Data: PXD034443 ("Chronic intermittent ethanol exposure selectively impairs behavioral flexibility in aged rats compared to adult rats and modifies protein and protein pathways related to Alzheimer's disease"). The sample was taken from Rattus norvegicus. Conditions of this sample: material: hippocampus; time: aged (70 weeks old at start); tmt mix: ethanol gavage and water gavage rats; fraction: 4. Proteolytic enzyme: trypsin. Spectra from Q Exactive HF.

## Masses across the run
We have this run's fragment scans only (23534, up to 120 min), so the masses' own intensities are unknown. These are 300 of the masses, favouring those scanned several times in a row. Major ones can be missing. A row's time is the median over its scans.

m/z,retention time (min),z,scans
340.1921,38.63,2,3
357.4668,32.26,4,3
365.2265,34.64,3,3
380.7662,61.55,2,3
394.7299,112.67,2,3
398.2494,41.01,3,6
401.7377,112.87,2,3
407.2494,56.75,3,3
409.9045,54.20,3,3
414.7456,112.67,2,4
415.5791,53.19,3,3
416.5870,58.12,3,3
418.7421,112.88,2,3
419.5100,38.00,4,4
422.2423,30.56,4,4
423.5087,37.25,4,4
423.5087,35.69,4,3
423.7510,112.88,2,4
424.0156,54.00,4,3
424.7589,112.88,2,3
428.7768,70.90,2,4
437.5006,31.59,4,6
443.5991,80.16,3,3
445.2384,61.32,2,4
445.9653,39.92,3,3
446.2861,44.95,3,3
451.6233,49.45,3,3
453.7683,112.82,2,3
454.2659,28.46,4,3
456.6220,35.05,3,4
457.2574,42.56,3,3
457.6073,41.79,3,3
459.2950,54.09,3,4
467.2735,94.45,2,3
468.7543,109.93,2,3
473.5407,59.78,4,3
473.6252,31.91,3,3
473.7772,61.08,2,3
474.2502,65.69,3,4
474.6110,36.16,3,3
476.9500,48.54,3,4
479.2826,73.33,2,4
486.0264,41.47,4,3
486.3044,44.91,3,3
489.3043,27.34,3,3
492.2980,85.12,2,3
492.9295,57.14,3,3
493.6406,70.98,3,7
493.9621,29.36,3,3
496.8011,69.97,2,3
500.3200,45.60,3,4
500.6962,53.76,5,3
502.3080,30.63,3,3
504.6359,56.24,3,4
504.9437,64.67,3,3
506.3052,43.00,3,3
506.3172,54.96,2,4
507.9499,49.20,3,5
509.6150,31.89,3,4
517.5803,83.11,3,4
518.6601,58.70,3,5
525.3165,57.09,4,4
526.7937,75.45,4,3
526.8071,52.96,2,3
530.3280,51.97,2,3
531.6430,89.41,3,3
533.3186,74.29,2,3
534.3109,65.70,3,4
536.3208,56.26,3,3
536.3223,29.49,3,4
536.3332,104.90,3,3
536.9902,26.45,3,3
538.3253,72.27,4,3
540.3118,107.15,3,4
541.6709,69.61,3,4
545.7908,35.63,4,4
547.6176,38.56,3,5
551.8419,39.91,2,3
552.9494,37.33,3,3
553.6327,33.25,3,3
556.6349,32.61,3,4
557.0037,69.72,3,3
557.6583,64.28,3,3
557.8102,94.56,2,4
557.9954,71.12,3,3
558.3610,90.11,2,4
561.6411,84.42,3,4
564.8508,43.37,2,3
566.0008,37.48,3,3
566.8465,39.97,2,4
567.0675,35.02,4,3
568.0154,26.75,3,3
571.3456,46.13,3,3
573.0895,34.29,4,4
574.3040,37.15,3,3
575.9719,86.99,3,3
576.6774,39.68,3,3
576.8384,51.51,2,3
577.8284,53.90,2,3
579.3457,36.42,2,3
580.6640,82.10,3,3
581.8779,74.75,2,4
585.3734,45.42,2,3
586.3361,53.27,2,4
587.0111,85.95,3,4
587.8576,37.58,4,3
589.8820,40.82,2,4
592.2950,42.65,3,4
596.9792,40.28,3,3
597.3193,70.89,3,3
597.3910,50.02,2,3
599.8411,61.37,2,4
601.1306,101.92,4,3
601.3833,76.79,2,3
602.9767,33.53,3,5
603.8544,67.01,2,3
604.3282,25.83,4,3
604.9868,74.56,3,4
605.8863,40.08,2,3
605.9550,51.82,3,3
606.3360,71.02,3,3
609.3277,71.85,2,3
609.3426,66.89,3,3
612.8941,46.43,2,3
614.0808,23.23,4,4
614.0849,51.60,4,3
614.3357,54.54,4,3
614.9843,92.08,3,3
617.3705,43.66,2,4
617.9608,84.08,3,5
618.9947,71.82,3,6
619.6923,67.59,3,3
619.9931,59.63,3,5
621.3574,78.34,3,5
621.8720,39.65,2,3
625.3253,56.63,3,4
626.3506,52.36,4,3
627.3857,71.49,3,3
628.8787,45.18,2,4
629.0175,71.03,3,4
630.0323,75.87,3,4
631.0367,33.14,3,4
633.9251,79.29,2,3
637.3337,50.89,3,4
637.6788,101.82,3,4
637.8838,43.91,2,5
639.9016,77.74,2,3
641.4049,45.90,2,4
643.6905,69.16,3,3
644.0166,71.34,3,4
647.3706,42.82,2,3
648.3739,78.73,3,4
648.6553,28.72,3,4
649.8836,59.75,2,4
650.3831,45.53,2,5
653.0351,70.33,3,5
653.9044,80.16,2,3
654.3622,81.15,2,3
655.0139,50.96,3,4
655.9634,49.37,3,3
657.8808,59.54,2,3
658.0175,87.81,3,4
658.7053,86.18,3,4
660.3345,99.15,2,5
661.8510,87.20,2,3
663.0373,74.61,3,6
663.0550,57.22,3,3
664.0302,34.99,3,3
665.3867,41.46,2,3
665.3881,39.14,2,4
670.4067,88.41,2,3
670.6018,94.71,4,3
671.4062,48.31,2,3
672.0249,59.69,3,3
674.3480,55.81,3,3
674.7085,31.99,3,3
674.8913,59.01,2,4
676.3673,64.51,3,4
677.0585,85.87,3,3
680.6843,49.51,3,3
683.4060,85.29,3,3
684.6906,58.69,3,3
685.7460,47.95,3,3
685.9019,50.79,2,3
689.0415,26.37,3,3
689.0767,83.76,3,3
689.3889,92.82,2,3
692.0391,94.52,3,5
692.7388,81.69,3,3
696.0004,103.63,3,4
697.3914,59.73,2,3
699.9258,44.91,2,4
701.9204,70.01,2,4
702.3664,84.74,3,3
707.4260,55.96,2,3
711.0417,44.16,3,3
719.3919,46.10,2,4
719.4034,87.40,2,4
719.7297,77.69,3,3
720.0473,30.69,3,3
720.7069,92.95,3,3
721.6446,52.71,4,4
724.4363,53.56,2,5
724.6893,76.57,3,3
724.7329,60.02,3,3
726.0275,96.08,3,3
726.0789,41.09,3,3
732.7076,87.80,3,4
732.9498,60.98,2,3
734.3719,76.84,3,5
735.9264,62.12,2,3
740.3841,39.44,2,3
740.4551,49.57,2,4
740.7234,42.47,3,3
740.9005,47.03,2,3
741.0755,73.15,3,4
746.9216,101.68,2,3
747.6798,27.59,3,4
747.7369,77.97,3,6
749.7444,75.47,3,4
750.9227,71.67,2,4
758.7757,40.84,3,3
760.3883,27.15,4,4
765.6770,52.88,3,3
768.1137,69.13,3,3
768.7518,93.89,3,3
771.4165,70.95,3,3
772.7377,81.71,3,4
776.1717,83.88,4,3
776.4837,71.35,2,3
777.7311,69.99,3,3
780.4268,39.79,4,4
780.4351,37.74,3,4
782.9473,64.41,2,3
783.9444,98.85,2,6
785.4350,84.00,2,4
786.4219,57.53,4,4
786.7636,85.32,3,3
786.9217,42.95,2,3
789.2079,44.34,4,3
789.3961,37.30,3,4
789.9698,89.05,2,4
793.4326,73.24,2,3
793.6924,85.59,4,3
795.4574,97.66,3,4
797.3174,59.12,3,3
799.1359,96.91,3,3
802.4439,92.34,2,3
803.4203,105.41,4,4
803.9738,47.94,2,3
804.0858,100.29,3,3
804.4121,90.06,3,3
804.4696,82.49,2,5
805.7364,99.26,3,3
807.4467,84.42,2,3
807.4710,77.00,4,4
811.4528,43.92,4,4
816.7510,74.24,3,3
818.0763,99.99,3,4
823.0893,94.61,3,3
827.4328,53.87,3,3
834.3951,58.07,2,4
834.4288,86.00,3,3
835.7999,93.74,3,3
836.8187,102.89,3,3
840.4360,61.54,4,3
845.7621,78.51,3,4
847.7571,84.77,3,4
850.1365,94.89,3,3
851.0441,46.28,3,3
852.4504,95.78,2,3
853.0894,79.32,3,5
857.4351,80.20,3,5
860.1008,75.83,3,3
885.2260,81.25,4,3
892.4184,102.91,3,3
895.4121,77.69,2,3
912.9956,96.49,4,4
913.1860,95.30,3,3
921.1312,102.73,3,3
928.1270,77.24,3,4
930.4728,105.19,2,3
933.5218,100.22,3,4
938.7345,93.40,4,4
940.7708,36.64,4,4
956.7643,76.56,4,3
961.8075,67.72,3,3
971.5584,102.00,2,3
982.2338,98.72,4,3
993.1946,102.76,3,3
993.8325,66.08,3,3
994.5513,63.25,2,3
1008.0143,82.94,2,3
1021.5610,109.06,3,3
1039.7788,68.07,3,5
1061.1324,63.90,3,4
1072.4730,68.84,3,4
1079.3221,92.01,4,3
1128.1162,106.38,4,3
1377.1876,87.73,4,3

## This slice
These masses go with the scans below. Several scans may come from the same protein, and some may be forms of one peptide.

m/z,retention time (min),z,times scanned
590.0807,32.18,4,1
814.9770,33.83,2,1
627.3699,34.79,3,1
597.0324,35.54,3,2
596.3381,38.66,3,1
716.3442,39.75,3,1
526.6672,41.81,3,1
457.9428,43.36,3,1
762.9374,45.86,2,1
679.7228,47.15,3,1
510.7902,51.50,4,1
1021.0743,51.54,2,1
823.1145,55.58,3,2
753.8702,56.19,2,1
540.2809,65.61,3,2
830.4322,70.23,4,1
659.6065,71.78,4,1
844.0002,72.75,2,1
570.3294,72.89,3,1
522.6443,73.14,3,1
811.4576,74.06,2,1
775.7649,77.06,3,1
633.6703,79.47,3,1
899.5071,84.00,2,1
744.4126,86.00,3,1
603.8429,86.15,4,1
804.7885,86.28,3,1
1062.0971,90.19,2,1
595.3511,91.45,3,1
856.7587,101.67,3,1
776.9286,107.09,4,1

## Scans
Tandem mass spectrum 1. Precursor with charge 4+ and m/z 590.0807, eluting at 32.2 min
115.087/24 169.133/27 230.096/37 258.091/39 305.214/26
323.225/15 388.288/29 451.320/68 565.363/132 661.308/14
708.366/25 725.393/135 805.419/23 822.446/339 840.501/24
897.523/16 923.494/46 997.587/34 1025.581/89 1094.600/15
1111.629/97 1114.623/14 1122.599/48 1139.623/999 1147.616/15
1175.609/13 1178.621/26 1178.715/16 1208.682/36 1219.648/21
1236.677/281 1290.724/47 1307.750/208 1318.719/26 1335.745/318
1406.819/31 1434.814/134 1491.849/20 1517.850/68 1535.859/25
Peak labels:
451.32	y1
565.36	y2
725.39	y3
822.45	y4
923.49	y5
840.50	b4
897.52	b5
1025.58	b6
1139.62	b7
1236.68	b8
1335.75	b9
1434.81	b10
1535.86	b11
708.37	y3-NH3
805.42	y4-NH3
1122.60	b7-NH3
1219.65	b8-NH3
1318.72	b9-NH3
1517.85	b11-H2O
997.59	a6
1111.63	a7
1208.68	a8
1307.75	a9
1406.82	a10
230.10	int(PC[+57.0215]-CO)
258.09	int(PC[+57.0215])
305.21	cleaved tag
Leading candidate: [+304.2071]-RELHGQNPVVTPC[+57.0215]NK[+304.2071]
ID confidence: 99%
Protein: Cleavage and polyadenylation specificity factor subunit 6 (Cpsf6, A6IGS9)

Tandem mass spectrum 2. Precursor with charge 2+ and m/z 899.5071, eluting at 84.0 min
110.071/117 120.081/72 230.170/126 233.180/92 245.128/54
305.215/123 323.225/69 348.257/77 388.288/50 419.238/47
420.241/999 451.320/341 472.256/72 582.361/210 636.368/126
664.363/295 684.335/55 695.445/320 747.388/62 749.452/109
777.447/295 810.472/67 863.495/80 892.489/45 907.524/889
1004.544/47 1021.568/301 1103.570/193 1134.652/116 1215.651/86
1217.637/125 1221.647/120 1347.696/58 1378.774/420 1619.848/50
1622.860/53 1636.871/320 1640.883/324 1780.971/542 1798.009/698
Peak labels:
451.32	y1
582.36	y2
695.45	y3
810.47	y4
907.52	y5
1021.57	y6
1134.65	y7
1378.77	y9
420.24	b1
664.36	b3
777.45	b4
1103.57	b7
1347.70	b9
1004.54	y6-NH3
636.37	a3
749.45	a4
1798.01	parent
245.13	int(PF)
472.26	int(PFLN)
684.34	int(PFLNPD)
120.08	imm(F)
305.22	cleaved tag
Leading candidate: [+304.2071]-DPFLNPDLMK[+304.2071]
ID confidence: 99%
Protein: G protein subunit gamma 13 (Gng13, G3V8Y0)

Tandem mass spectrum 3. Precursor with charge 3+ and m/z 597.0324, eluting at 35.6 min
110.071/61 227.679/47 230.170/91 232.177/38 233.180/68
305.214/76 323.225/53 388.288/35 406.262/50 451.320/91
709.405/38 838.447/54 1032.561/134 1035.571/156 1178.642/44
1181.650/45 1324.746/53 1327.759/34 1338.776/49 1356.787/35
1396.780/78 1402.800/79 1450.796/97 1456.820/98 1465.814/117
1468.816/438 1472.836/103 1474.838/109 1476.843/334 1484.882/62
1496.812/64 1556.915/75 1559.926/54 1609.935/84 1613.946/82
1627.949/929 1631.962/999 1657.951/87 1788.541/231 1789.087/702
Peak labels:
451.32	y1
709.41	y3
838.45	y4
406.26	b1
1338.78	b6
1789.09	parent
305.21	cleaved tag
Leading candidate: [+304.2071]-TLK[+304.2071]EEEK[+304.2071]
ID confidence: 90%
Protein: TNFAIP3-interacting protein 1 (Tnip1, A6HEJ9)

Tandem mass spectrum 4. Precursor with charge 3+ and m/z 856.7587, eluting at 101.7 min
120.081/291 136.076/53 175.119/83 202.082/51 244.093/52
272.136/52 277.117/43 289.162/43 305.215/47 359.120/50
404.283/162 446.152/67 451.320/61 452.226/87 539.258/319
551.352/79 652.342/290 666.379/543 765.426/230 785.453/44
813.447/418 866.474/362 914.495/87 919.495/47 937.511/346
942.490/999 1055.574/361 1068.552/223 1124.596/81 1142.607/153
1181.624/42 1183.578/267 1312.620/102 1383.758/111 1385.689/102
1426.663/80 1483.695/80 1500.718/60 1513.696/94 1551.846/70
Peak labels:
175.12	y1
289.16	y2
452.23	y3
539.26	y4
652.34	y5
765.43	y6
866.47	y7
937.51	y8
1068.55	y9
1183.58	y10
1312.62	y11
1426.66	y12
1513.70	y13
404.28	b1
551.35	b2
666.38	b3
813.45	b4
942.49	b5
1055.57	b6
1142.61	b7
1385.69	b9
1500.72	b10
272.14	y2-NH3
919.50	y8-H2O
1124.60	b7-H2O
1483.70	b10-NH3
785.45	a4
914.50	a5
202.08	int(SN)
244.09	int(NE)
277.12	int(FE)
359.12	int(NED)
446.15	int(SNED)
120.08	imm(F)
136.08	imm(Y)
305.22	cleaved tag
Leading candidate: [+304.2071]-VFDFELSNEDMATLLSYNR
ID confidence: 99%
Protein: Aldo-keto reductase family 1 member B1 (Akr1b1, P07943)

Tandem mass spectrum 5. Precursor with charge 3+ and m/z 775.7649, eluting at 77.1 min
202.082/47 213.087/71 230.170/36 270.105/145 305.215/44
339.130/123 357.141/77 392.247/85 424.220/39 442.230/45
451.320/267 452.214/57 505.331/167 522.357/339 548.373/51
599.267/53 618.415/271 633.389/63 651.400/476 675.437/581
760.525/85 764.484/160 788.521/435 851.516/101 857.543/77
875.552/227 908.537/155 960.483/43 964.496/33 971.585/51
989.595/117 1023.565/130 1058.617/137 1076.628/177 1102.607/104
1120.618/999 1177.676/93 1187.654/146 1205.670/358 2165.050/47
Peak labels:
451.32	y1
522.36	y2
651.40	y3
764.48	y4
851.52	y5
908.54	y6
1023.57	y7
1120.62	y8
392.25	b1
505.33	b2
618.42	b3
675.44	b4
788.52	b5
875.55	b6
989.60	b7
1076.63	b8
1205.67	b9
633.39	y3-H2O
1102.61	y8-H2O
857.54	b6-H2O
971.59	b7-H2O
1058.62	b8-H2O
1187.65	b9-H2O
760.53	a5
1177.68	a9
202.08	int(SN)
213.09	int(PN[+0.9840])
357.14	int(PN[+0.9840]GS)
599.27	int(PN[+0.9840]GSIE)
305.22	cleaved tag
Leading candidate: [+304.2071]-SLLGLSNSEPN[+0.9840]GSIEAK[+304.2071]
ID confidence: 99%
Protein: Striatin-3 (Strn3, P58405)

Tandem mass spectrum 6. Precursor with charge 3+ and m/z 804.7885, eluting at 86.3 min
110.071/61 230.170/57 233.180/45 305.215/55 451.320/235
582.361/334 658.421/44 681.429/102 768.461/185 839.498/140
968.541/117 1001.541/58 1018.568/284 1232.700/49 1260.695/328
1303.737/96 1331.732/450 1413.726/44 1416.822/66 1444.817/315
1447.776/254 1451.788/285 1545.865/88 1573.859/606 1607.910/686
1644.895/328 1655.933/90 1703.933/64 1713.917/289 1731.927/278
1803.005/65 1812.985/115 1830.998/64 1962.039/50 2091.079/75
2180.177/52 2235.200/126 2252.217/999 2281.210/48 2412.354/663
Peak labels:
451.32	y1
582.36	y2
681.43	y3
768.46	y4
839.50	y5
968.54	y6
1018.57	b6
1260.70	b8
1331.73	b9
1444.82	b10
1573.86	b11
1644.90	b12
1731.93	b13
1831.00	b14
1962.04	b15
658.42	b3-NH3
1001.54	b6-NH3
1713.92	b13-H2O
1812.99	b14-H2O
1232.70	a8
1303.74	a9
1416.82	a10
1545.87	a11
1703.93	a13
1803.01	a14
2412.35	parent
305.22	cleaved tag
Leading candidate: [+304.2071]-TIRPMDIEAIEASVMK[+304.2071]
ID confidence: 99%
Protein: Pyruvate dehydrogenase E1 component subunit beta, mitochondrial (Pdhb, P49432)

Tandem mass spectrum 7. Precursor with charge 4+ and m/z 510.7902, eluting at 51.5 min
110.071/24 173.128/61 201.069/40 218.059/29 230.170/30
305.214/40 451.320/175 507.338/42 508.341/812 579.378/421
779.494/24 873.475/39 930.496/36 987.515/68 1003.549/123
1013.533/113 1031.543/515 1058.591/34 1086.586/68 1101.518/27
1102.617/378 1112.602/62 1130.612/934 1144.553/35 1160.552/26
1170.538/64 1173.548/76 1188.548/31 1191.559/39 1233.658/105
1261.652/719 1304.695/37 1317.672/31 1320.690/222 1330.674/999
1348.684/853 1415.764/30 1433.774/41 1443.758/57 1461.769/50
Peak labels:
451.32	y1
508.34	y2
579.38	y3
779.49	y5
873.48	b5
930.50	b6
1031.54	b7
1130.61	b8
1261.65	b9
1348.68	b10
1461.77	b11
1013.53	b7-H2O
1112.60	b8-H2O
1330.67	b10-H2O
1443.76	b11-H2O
1003.55	a7
1102.62	a8
1233.66	a9
1320.69	a10
1433.77	a11
305.21	cleaved tag
Leading candidate: [+304.2071]-RPGEEGTVMSLAGK[+304.2071]
ID confidence: 99%
Protein: Translocase of outer mitochondrial membrane 40 (Tomm40, A0ABK0LG66)

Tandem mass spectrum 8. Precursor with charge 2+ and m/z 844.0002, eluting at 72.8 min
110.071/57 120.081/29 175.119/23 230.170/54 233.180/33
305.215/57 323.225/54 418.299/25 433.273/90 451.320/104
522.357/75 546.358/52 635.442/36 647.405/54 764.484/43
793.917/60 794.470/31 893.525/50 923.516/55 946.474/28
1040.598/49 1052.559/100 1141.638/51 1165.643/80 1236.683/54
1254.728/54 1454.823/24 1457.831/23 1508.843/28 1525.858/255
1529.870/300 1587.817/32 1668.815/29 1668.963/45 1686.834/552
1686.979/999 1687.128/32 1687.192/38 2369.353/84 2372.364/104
Peak labels:
451.32	y1
522.36	y2
635.44	y3
764.48	y4
893.53	y5
1040.60	y6
1141.64	y7
1254.73	y8
433.27	b1
546.36	b2
647.41	b3
794.47	b4
923.52	b5
1052.56	b6
1165.64	b7
1236.68	b8
120.08	imm(F)
305.22	cleaved tag
Leading candidate: [+304.2071]-QLTFEEIAK[+304.2071]
ID confidence: 99%
Protein: 26S proteasome non-ATPase regulatory subunit 13 (Psmd13, B0BN93)

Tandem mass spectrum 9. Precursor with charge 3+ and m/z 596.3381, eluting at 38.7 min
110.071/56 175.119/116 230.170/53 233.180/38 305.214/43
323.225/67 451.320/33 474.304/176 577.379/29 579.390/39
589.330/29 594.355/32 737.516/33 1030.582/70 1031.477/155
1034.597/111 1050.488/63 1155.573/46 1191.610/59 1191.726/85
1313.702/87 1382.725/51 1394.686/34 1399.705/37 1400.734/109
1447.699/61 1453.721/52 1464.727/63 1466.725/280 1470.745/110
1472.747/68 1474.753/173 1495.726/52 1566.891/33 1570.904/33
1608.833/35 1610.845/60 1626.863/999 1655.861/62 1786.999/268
Peak labels:
175.12	y1
474.30	y4
589.33	y5
1050.49	y9
737.52	b1
1313.70	b6
1400.73	b7
1382.73	b7-H2O
1787.00	parent
305.21	cleaved tag
Leading candidate: [+304.2071]-K[+304.2071]SNMEDSIVR
ID confidence: 99%
Protein: Cullin-5 (Cul5, Q9JJ31)

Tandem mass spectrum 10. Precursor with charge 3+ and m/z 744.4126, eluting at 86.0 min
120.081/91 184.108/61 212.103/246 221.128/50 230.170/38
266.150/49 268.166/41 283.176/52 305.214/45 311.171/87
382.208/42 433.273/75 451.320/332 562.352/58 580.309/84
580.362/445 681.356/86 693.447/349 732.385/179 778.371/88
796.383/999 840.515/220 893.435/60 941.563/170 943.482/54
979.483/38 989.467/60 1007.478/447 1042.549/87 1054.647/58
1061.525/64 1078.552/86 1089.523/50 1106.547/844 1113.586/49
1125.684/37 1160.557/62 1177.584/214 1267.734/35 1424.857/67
Peak labels:
451.32	y1
580.36	y2
693.45	y3
840.52	y4
941.56	y5
1054.65	y6
1125.68	y7
433.27	b1
580.31	b2
681.36	b3
796.38	b4
893.44	b5
1007.48	b6
1106.55	b7
1177.58	b8
562.35	y2-H2O
732.39	b4-CH4SO
778.37	b4-H2O
943.48	b6-CH4SO
989.47	b6-H2O
1042.55	b7-CH4SO
1089.52	b7-NH3
1113.59	b8-CH4SO
1160.56	b8-NH3
979.48	a6
1078.55	a7
184.11	int(PN-CO)
212.10	int(PN)
311.17	int(PNV)
382.21	int(PNVA)
120.08	imm(F)
305.21	cleaved tag
Leading candidate: [+304.2071]-QM[+15.9949]TDPNVALTFLEK[+304.2071]
ID confidence: 99%
Protein: 26S proteasome non-ATPase regulatory subunit 13 (Psmd13, B0BN93)

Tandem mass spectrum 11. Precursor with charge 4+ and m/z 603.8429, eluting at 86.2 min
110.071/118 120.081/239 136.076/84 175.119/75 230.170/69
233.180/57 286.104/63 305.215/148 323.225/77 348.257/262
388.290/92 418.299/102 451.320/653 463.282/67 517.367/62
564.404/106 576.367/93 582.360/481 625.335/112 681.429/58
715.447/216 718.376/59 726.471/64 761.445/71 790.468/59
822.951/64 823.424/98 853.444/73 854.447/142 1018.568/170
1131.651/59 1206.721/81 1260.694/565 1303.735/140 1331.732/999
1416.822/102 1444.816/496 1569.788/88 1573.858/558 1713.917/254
Same neutral mass as scan 6, in a different charge state and at about the same time. Shared peaks include that scan's b6, b8, b9, b10, b11, y1, y2 and y3.
Peak labels:
451.32	y1
582.36	y2
681.43	y3
1018.57	b6
1131.65	b7
1260.69	b8
1331.73	b9
1444.82	b10
1573.86	b11
822.95	b12(2+)
1713.92	b13-H2O
1303.74	a9
1416.82	a10
305.22	cleaved tag
Leading candidate: [+304.2071]-TIRPMDIEAIEASVMK[+304.2071]
ID confidence: 99%
Protein: Pyruvate dehydrogenase E1 component subunit beta, mitochondrial (Pdhb, P49432)

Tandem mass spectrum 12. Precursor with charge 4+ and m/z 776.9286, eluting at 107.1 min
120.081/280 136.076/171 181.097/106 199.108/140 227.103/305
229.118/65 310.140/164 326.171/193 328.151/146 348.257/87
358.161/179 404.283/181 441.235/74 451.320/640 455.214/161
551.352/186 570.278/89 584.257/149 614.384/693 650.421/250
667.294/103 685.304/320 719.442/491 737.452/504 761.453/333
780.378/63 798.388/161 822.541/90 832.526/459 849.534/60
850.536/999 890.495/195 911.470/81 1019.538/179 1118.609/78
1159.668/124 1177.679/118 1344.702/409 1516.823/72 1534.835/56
Peak labels:
451.32	y1
614.38	y2
761.45	y3
890.50	y4
1019.54	y5
1118.61	y6
1344.70	y8
404.28	b1
551.35	b2
650.42	b3
737.45	b4
850.54	b5
1177.68	b8
1534.84	b11
719.44	b4-H2O
832.53	b5-H2O
1159.67	b8-H2O
1516.82	b11-H2O
822.54	a5
181.10	int(PT-H2O)
199.11	int(PT)
227.10	int(PE)
229.12	int(DL)
310.14	int(PTE-H2O)
326.17	int(PEV)
328.15	int(PTE)
358.16	int(LED)
441.24	int(LPTE)
455.21	int(PEVE)
570.28	int(PTELE)
584.26	int(PEVEE)
685.30	int(PTELED)
120.08	imm(F)
136.08	imm(Y)
Leading candidate: [+304.2071]-VFVSLPTELEDLIPEVEEFYK[+304.2071]
ID confidence: 99%
Protein: Cullin-5 (Cul5, Q9JJ31)

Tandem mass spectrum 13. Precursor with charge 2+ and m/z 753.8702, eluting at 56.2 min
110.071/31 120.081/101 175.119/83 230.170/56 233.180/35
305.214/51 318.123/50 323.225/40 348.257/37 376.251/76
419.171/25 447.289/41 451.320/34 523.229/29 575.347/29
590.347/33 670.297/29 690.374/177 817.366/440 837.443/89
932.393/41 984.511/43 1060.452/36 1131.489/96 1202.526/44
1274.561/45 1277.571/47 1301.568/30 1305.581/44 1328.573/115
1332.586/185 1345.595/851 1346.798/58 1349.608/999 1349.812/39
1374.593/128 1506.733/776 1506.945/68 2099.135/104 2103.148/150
Peak labels:
175.12	y1
523.23	y4
670.30	y5
817.37	y6
932.39	y7
1060.45	y8
1131.49	y9
376.25	b1
447.29	b2
575.35	b3
690.37	b4
837.44	b5
984.51	b6
318.12	y2-NH3
419.17	y3-NH3
348.26	a1
1506.73	parent
120.08	imm(F)
305.21	cleaved tag
Leading candidate: [+304.2071]-AAQDFFSTC[+57.0215]R
ID confidence: 99%
Protein: Uroporphyrinogen decarboxylase (Urod, P32362)

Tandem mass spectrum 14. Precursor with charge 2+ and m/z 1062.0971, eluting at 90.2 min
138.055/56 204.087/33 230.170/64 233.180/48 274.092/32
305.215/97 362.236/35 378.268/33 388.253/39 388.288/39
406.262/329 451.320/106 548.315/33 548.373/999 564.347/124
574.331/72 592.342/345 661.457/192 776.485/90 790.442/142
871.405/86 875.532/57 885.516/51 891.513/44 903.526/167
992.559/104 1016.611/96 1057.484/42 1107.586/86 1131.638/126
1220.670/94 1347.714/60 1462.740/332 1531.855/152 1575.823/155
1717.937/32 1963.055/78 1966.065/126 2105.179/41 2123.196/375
Peak labels:
451.32	y1
548.37	y2
661.46	y3
776.49	y4
891.51	y5
992.56	y6
1107.59	y7
1220.67	y8
1531.86	y11
1717.94	y12
406.26	b1
592.34	b2
790.44	b4
903.53	b5
1016.61	b6
1131.64	b7
1347.71	b9
1462.74	b10
1575.82	b11
574.33	b2-H2O
885.52	b5-H2O
378.27	a1
564.35	a2
875.53	a5
2123.20	parent
305.22	cleaved tag
Leading candidate: [+304.2071]-TWPTILDTDDIPK[+304.2071]
ID confidence: 99%
Protein: Disco-interacting protein 2 homolog A (Dip2a, F1LZ43)

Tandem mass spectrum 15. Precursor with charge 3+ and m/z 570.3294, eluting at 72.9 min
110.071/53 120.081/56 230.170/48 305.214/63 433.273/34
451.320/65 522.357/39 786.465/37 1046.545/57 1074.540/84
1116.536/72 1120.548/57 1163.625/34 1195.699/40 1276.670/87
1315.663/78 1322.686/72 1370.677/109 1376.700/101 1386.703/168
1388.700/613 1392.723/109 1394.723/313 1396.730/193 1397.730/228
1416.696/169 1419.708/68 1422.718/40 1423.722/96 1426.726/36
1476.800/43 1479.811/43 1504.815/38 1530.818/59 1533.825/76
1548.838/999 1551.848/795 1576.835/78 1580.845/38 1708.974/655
Peak labels:
451.32	y1
522.36	y2
786.47	y4
1163.63	y7
433.27	b1
1074.54	b6
1046.55	a6
1708.97	parent
120.08	imm(F)
305.21	cleaved tag
Leading candidate: [+304.2071]-QLTFEEIAK[+304.2071] with a sodium ion in place of a proton (+21.982 Da) (unlocalised)
ID confidence: 40%
Runners-up: anything else (prob. 60%)
Protein: 26S proteasome non-ATPase regulatory subunit 13 (Psmd13, B0BN93), if the peptide is right

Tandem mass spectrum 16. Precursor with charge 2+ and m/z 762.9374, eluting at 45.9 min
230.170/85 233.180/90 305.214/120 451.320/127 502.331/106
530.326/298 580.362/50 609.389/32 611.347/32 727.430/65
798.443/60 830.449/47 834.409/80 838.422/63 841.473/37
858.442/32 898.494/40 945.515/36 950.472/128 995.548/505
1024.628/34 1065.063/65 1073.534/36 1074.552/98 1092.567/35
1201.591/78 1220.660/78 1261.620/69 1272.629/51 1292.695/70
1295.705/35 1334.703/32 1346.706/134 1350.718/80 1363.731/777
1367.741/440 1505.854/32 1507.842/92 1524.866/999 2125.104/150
Peak labels:
451.32	y1
580.36	y2
727.43	y3
841.47	y4
898.49	y5
995.55	y6
530.33	b2
798.44	b5
945.52	b6
1074.55	b7
502.33	a2
1524.87	parent
305.21	cleaved tag
Leading candidate: [+304.2071]-PQPGNFEK[+304.2071]
ID confidence: 99%
Protein: Sorting and assembly machinery component 50 homolog (Samm50, Q6AXV4)

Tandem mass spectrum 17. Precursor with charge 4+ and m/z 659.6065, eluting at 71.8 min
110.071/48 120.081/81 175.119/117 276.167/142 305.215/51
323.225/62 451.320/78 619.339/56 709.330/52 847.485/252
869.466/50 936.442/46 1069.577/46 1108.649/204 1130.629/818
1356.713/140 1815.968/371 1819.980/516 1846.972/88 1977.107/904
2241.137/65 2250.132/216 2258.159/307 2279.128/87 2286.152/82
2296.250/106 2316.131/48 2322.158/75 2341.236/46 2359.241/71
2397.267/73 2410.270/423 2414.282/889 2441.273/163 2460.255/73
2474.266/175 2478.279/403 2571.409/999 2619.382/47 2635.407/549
Peak labels:
175.12	y1
276.17	y2
619.34	b3
936.44	b6
1108.65	y7-H2O
2296.25	b16-CH4SO
2635.41	parent
305.22	cleaved tag
Leading candidate: [+304.2071]-EANMEGIVTIM[+15.9949]GLK[+304.2071]PETR, carrying a sodium ion in place of a proton (+21.982 Da) at an undetermined site
ID confidence: 35%
Runners-up: anything else (prob. 65%)
Protein: Neural cell adhesion molecule 1 (Ncam1, P13596), if the peptide is right

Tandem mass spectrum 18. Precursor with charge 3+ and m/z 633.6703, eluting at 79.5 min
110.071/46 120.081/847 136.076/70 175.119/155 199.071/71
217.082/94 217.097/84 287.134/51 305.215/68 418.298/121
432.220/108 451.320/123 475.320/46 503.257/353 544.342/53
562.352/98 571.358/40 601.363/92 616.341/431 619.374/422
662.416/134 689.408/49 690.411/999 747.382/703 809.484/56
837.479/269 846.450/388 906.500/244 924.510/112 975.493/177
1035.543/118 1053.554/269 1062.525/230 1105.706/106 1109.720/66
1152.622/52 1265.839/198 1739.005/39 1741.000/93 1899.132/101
Peak labels:
175.12	y1
432.22	y3
503.26	y4
616.34	y5
747.38	y6
846.45	y7
975.49	y8
1062.53	y9
418.30	b1
475.32	b2
562.35	b3
619.37	b4
690.41	b5
837.48	b6
924.51	b7
1053.55	b8
1152.62	b9
287.13	y2-NH3
544.34	b3-H2O
601.36	b4-H2O
906.50	b7-H2O
1035.54	b8-H2O
662.42	a5
809.48	a6
199.07	int(SE-H2O)
217.08	int(SE)
120.08	imm(F)
305.22	cleaved tag
Leading candidate: [+304.2071]-LGSGAFSEVMLAQER
ID confidence: 99%
Protein: Calcium/calmodulin-dependent protein kinase type 1B (Pnck, O70150)

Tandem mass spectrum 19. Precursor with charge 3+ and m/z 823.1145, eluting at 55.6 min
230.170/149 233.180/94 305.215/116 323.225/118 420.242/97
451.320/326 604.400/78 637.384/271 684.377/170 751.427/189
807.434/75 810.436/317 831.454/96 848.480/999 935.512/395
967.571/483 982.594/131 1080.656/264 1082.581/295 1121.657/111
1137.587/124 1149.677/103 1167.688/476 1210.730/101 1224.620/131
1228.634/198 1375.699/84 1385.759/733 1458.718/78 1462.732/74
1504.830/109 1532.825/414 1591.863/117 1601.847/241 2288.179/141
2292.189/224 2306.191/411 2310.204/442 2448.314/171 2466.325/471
Peak labels:
451.32	y1
637.38	y3
751.43	y4
848.48	y5
935.51	y6
1082.58	y7
420.24	b1
967.57	b3
1080.66	b4
1167.69	b5
1385.76	b6
1532.83	b7
810.44	b8(2+)
831.45	y5-NH3
1149.68	b5-H2O
684.38	b6-H2O(2+)
1601.85	b8-H2O
1504.83	a7
305.22	cleaved tag
Leading candidate: [+304.2071]-DK[+304.2071]DISW[+31.9898]FSPNGEK[+304.2071]
ID confidence: 90%
Protein: Neural cell adhesion molecule 1 (Ncam1, P13596)

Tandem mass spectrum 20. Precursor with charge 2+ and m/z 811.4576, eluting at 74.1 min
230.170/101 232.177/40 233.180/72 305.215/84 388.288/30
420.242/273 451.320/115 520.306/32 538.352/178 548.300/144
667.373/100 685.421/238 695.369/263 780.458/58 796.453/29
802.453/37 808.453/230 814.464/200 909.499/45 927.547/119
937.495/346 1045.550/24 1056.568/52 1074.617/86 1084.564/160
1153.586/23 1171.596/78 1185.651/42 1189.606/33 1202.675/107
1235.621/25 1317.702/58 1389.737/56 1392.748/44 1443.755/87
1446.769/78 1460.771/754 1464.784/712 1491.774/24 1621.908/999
Peak labels:
451.32	y1
538.35	y2
685.42	y3
814.46	y4
927.55	y5
1074.62	y6
1202.68	y7
420.24	b1
548.30	b2
695.37	b3
808.45	b4
937.50	b5
1084.56	b6
1171.60	b7
796.45	y4-H2O
1185.65	y7-NH3
1153.59	b7-H2O
520.31	a2
667.37	a3
780.46	a4
909.50	a5
1056.57	a6
802.45	parent-H2O(2+)
1621.91	parent
305.22	cleaved tag
Leading candidate: [+304.2071]-DQFLEFSK[+304.2071]
ID confidence: 99%
Protein: Carbonic anhydrase 4 (Ca4, P48284)

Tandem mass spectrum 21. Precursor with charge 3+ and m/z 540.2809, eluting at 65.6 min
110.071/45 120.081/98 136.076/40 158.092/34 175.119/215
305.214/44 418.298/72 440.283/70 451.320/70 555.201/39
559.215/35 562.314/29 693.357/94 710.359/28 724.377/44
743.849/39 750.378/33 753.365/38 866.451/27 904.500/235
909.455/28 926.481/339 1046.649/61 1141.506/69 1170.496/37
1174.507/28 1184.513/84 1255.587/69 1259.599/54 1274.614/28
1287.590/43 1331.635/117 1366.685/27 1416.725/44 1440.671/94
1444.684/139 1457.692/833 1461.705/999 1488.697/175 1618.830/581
Peak labels: nothing assigned
Leading candidate: no reliable match

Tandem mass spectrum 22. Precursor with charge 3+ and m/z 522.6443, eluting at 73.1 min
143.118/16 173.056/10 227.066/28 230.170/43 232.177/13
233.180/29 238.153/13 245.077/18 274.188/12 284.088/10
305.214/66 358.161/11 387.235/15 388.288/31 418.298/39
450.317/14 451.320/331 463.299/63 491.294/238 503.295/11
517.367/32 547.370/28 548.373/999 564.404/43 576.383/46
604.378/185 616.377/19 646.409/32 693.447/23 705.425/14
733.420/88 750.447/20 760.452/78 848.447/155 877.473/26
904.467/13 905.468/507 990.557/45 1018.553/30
Peak labels:
451.32	y1
548.37	y2
491.29	b1
604.38	b2
733.42	b3
848.45	b4
905.47	b5
1018.55	b6
463.30	a1
576.38	a2
705.43	a3
877.47	a5
990.56	a6
173.06	int(DG)
227.07	int(ED-H2O)
245.08	int(ED)
358.16	int(IED)
305.21	cleaved tag
Leading candidate: [+304.2071]-WIEDGIPK[+304.2071]
ID confidence: 99%
Protein: G protein subunit gamma 13 (Gng13, G3V8Y0)

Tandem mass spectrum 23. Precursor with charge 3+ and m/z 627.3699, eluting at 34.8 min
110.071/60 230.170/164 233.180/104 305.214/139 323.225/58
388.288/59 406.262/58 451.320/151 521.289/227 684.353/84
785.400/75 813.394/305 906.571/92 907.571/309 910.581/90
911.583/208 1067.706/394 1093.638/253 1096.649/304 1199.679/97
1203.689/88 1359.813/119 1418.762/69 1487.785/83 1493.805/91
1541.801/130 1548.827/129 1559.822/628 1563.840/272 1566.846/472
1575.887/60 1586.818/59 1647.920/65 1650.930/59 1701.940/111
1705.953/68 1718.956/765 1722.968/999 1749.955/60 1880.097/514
Peak labels:
451.32	y1
1067.71	y4
1359.81	y6
406.26	b1
521.29	b2
684.35	b3
813.39	b4
785.40	a4
1880.10	parent
305.21	cleaved tag
Leading candidate: [+304.2071]-TDYEPSK[+304.2071]K[+304.2071]
ID confidence: 99%
Protein: Pleckstrin homology domain containing A6 (Plekha6, A0A8I6AI30)

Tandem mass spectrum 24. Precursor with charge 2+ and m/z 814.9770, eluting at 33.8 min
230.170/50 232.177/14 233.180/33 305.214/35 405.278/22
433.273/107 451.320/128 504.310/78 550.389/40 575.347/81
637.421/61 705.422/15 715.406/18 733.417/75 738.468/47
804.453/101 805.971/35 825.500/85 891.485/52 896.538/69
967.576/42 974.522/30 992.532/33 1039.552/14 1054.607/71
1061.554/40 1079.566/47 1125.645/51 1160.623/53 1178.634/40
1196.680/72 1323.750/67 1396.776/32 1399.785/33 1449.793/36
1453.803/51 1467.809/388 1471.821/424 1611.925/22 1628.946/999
Peak labels:
451.32	y1
550.39	y2
637.42	y3
738.47	y4
825.50	y5
896.54	y6
967.58	y7
1054.61	y8
1125.65	y9
1196.68	y10
433.27	b1
504.31	b2
575.35	b3
733.42	b5
804.45	b6
891.49	b7
992.53	b8
1079.57	b9
1178.63	b10
715.41	b5-H2O
974.52	b8-H2O
1061.55	b9-H2O
1160.62	b10-H2O
405.28	a1
705.42	a5
805.97	parent-H2O(2+)
1628.95	parent
305.21	cleaved tag
Leading candidate: [+304.2071]-QAASAASTSVK[+304.2071]
ID confidence: 99%
Protein: NADH dehydrogenase [ubiquinone] 1 alpha subcomplex subunit 6 (Ndufa6, D4A3V2)

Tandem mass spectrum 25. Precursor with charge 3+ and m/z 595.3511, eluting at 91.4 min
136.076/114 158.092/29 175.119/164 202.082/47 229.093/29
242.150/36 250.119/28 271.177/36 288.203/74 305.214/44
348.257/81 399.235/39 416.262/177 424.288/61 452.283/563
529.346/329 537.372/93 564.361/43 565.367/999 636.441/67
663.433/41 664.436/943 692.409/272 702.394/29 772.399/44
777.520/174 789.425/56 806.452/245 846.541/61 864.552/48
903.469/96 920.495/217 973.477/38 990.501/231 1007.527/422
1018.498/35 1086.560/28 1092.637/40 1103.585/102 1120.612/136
Peak labels:
175.12	y1
288.20	y2
416.26	y3
529.35	y4
692.41	y5
806.45	y6
920.50	y7
1007.53	y8
1120.61	y9
452.28	b1
565.37	b2
664.44	b3
777.52	b4
864.55	b5
1092.64	b7
158.09	y1-NH3
271.18	y2-NH3
399.24	y3-NH3
789.43	y6-NH3
903.47	y7-NH3
990.50	y8-NH3
1103.59	y9-NH3
846.54	b5-H2O
424.29	a1
537.37	a2
636.44	a3
202.08	int(SN)
229.09	int(NN)
242.15	int(LQ)
136.08	imm(Y)
305.21	cleaved tag
Leading candidate: [+304.2071]-FIVLSNNYLQIR
ID confidence: 99%
Protein: Neural cell adhesion molecule 1 (Ncam1, P13596)

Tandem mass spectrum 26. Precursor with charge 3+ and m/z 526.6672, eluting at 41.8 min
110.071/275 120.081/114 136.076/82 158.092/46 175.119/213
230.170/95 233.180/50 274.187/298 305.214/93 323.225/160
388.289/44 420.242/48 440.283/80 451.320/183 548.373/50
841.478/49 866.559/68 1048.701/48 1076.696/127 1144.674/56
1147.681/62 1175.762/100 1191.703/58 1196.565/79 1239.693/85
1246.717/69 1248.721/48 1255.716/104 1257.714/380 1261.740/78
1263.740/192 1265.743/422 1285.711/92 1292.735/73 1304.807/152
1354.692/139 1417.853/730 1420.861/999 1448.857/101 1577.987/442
Peak labels:
175.12	y1
274.19	y2
841.48	y7
866.56	b2
1076.70	b4
1175.76	b5
1304.81	b6
158.09	y1-NH3
1048.70	a4
1577.99	parent
305.21	cleaved tag
Leading candidate: [+304.2071]-K[+304.2071]EPIVEVR
ID confidence: 99%
Protein: Neural cell adhesion molecule 1 (Ncam1, P13596)

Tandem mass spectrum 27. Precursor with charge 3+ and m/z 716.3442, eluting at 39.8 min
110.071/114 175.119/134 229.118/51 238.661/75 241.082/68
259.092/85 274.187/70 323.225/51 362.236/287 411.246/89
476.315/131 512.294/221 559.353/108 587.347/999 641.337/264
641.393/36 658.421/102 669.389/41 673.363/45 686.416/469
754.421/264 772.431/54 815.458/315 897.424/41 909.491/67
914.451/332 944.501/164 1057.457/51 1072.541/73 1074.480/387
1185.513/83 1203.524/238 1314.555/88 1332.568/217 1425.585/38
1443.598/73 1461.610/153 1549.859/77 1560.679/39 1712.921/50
Peak labels:
175.12	y1
274.19	y2
411.25	y3
512.29	y4
641.34	y5
754.42	y6
914.45	y7
1074.48	y8
1203.52	y9
1332.57	y10
1461.61	y11
1560.68	y12
362.24	b1
587.35	b3
686.42	b4
815.46	b5
944.50	b6
897.42	y7-NH3
1057.46	y8-NH3
1185.51	y9-H2O
1314.56	y10-H2O
1443.60	y11-H2O
669.39	b4-NH3
559.35	a3
658.42	a4
229.12	int(VE)
241.08	int(EE-H2O)
259.09	int(EE)
110.07	imm(H)
Leading candidate: [+304.2071]-GPQVEEEC[+57.0215]C[+57.0215]LETHVR
ID confidence: 99%
Protein: Protein-arginine deiminase type-2 (Padi2, P20717)

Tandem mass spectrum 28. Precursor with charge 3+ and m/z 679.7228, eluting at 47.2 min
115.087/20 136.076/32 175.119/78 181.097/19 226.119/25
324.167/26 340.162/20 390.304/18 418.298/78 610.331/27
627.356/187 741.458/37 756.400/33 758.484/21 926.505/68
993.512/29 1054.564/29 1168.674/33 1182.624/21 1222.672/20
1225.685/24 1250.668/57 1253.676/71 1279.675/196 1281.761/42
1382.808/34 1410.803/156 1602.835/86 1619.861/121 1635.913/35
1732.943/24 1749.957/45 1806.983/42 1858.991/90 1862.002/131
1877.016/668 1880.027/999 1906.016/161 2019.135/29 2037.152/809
Peak labels:
175.12	y1
627.36	y5
756.40	y6
926.51	y8
1054.56	y9
1182.62	y11
1279.68	y12
1619.86	y15
418.30	b1
758.48	b4
1168.67	b9
1281.76	b10
1410.80	b11
1635.91	b13
1749.96	b14
610.33	y5-NH3
1602.84	y15-NH3
741.46	b4-NH3
1732.94	b14-NH3
390.30	a1
1382.81	a11
2037.15	parent
226.12	int(PGA)
340.16	int(PQN)
Leading candidate: [+304.2071]-LPSRPGAQGIEPQNLR
ID confidence: 99%
Protein: GATA zinc finger domain containing 2B (Gatad2b, A0A0G2JZR6)

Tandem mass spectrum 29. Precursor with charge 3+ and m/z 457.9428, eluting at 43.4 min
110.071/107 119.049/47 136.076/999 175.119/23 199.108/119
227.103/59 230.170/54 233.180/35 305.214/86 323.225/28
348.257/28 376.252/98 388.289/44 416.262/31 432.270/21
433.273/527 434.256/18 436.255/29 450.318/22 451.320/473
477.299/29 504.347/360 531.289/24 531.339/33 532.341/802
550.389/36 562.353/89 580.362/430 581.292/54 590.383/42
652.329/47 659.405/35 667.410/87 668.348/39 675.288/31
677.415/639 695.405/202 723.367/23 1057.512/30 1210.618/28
Peak labels:
451.32	y1
580.36	y2
677.42	y3
376.25	b1
433.27	b2
532.34	b3
695.41	b4
562.35	y2-H2O
659.41	y3-H2O
348.26	a1
504.35	a3
667.41	a4
199.11	int(PE-CO)
227.10	int(PE)
136.08	imm(Y)
305.21	cleaved tag
Leading candidate: [+304.2071]-AGVYPEK[+304.2071]
ID confidence: 99%
Protein: Dynamin-2 (Dnm2, P39052)

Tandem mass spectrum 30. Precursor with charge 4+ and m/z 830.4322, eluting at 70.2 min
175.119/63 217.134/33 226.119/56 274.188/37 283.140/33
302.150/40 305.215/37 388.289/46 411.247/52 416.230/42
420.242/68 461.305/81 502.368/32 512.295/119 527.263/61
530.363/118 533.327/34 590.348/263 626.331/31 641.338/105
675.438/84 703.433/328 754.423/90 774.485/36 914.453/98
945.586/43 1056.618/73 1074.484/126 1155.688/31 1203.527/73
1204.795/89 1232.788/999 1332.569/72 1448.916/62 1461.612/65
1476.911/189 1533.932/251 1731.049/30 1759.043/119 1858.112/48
Compared with scan 27, the neutral mass is about 1171.69 Da heavier. The peaks in common include that scan's y4, y5, y6, y7, y8, y9, y10 and y11. Shifted by that mass: that scan's b1 to 1533.93 (b9 here), b3 to 1759.04 (b11 here), b4 to 1858.11 (b12 here).
Peak labels:
175.12	y1
274.19	y2
411.25	y3
512.30	y4
641.34	y5
754.42	y6
914.45	y7
1074.48	y8
1203.53	y9
1332.57	y10
1461.61	y11
420.24	b1
533.33	b2
590.35	b3
703.43	b4
1232.79	b6
1476.91	b8
1533.93	b9
1759.04	b11
1858.11	b12
675.44	a4
1204.80	a6
1448.92	a8
1731.05	a11
226.12	int(PQ)
283.14	int(GPQ)
302.15	int(PFG)
502.37	int(PK[+304.2071]-CO)
527.26	int(PFGPQ)
530.36	int(PK[+304.2071])
626.33	int(PFGPQV)
774.49	int(PK[+304.2071]PF)
305.22	cleaved tag
Leading candidate: [+304.2071]-DLGIPK[+304.2071]PFGPQVEEEC[+57.0215]C[+57.0215]LETHVR
ID confidence: 99%
Protein: Protein-arginine deiminase type-2 (Padi2, P20717)

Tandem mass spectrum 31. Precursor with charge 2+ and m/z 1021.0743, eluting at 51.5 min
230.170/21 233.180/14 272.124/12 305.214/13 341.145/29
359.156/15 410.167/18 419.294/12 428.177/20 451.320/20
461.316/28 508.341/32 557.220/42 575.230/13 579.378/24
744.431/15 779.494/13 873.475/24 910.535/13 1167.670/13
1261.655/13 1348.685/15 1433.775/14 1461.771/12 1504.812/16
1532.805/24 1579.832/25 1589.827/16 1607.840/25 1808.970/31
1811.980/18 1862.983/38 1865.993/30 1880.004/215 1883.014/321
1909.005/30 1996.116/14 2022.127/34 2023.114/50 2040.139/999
Peak labels:
451.32	y1
508.34	y2
579.38	y3
779.49	y5
910.54	y6
1167.67	y9
1579.83	y13
461.32	b1
744.43	b4
873.48	b5
1261.66	b9
1348.69	b10
1461.77	b11
1532.81	b12
1589.83	b13
1433.78	a11
1504.81	a12
2040.14	parent
305.21	cleaved tag
Leading candidate: [+304.2071]-RPGEEGTVMSLAGK[+304.2071] with an M+1 precursor
ID confidence: 90%
Protein: Translocase of outer mitochondrial membrane 40 (Tomm40, A0ABK0LG66)

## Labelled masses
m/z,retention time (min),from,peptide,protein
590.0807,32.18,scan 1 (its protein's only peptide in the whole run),[+304.2071]-RELHGQNPVVTPC[+57.0215]NK[+304.2071],Cpsf6 (rests on one peptide)
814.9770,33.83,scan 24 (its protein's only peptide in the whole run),[+304.2071]-QAASAASTSVK[+304.2071],Ndufa6 (rests on one peptide)
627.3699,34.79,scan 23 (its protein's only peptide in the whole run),[+304.2071]-TDYEPSK[+304.2071]K[+304.2071],Plekha6 (rests on one peptide)
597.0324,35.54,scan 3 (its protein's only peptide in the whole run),[+304.2071]-TLK[+304.2071]EEEK[+304.2071],Tnip1 (rests on one peptide)
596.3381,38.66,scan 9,[+304.2071]-K[+304.2071]SNMEDSIVR,Cul5
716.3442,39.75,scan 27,[+304.2071]-GPQVEEEC[+57.0215]C[+57.0215]LETHVR,Padi2
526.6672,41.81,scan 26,[+304.2071]-K[+304.2071]EPIVEVR,Ncam1
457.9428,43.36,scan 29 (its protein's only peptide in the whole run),[+304.2071]-AGVYPEK[+304.2071],Dnm2 (rests on one peptide)
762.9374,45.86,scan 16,[+304.2071]-PQPGNFEK[+304.2071],Samm50
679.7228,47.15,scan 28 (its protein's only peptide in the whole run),[+304.2071]-LPSRPGAQGIEPQNLR,Gatad2b (rests on one peptide)
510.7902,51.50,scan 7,[+304.2071]-RPGEEGTVMSLAGK[+304.2071],Tomm40
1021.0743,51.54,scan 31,[+304.2071]-RPGEEGTVMSLAGK[+304.2071] with an M+1 precursor,Tomm40
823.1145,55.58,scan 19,[+304.2071]-DK[+304.2071]DISW[+31.9898]FSPNGEK[+304.2071],Ncam1
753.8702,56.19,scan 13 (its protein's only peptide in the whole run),[+304.2071]-AAQDFFSTC[+57.0215]R,Urod (rests on one peptide)
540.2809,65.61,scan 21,not assigned,-
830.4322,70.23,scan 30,[+304.2071]-DLGIPK[+304.2071]PFGPQVEEEC[+57.0215]C[+57.0215]LETHVR,Padi2
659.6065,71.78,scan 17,"[+304.2071]-EANMEGIVTIM[+15.9949]GLK[+304.2071]PETR, carrying a sodium ion in place of a proton (+21.982 Da) at an undetermined site (only a guess)","Ncam1, if the peptide is right"
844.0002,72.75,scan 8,[+304.2071]-QLTFEEIAK[+304.2071],Psmd13
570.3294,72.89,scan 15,[+304.2071]-QLTFEEIAK[+304.2071] with a sodium ion in place of a proton (+21.982 Da) (unlocalised) (only a guess),"Psmd13, if the peptide is right"
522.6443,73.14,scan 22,[+304.2071]-WIEDGIPK[+304.2071],Gng13
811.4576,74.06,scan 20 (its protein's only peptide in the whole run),[+304.2071]-DQFLEFSK[+304.2071],Ca4 (rests on one peptide)
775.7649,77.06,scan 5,[+304.2071]-SLLGLSNSEPN[+0.9840]GSIEAK[+304.2071],Strn3
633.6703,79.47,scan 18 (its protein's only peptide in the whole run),[+304.2071]-LGSGAFSEVMLAQER,Pnck (rests on one peptide)
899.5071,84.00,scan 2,[+304.2071]-DPFLNPDLMK[+304.2071],Gng13
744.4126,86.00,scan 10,[+304.2071]-QM[+15.9949]TDPNVALTFLEK[+304.2071],Psmd13
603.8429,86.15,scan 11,[+304.2071]-TIRPMDIEAIEASVMK[+304.2071],Pdhb
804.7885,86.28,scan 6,[+304.2071]-TIRPMDIEAIEASVMK[+304.2071],Pdhb
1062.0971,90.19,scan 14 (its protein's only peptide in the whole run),[+304.2071]-TWPTILDTDDIPK[+304.2071],Dip2a (rests on one peptide)
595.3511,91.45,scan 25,[+304.2071]-FIVLSNNYLQIR,Ncam1
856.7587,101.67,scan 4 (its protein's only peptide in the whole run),[+304.2071]-VFDFELSNEDMATLLSYNR,Akr1b1 (rests on one peptide)
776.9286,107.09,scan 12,[+304.2071]-VFVSLPTELEDLIPEVEEFYK[+304.2071],Cul5

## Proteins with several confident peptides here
- Scans 2 and 22: 2 peptides of G protein subunit gamma 13 (Gng13, G3V8Y0). These scans cover residues 37-54 of its 67 residues.
- Scans 8 and 10: 2 peptides of 26S proteasome non-ATPase regulatory subunit 13 (Psmd13, B0BN93). These scans cover residues 86-99 and 290-298 of its 376 residues. Scan 15 may belong here too.
- Scans 9 and 12: 2 peptides of Cullin-5 (Cul5, Q9JJ31). These scans cover residues 127-136 and 543-563 of its 780 residues.
- Scans 19, 25 and 26: 3 peptides of Neural cell adhesion molecule 1 (Ncam1, P13596). These scans cover residues 49-61, 166-177 and 785-792 of its 858 residues. Scan 17 may belong here too.
- Scans 27 and 30: 2 peptides of Protein-arginine deiminase type-2 (Padi2, P20717). These scans cover residues 597-619 of its 665 residues.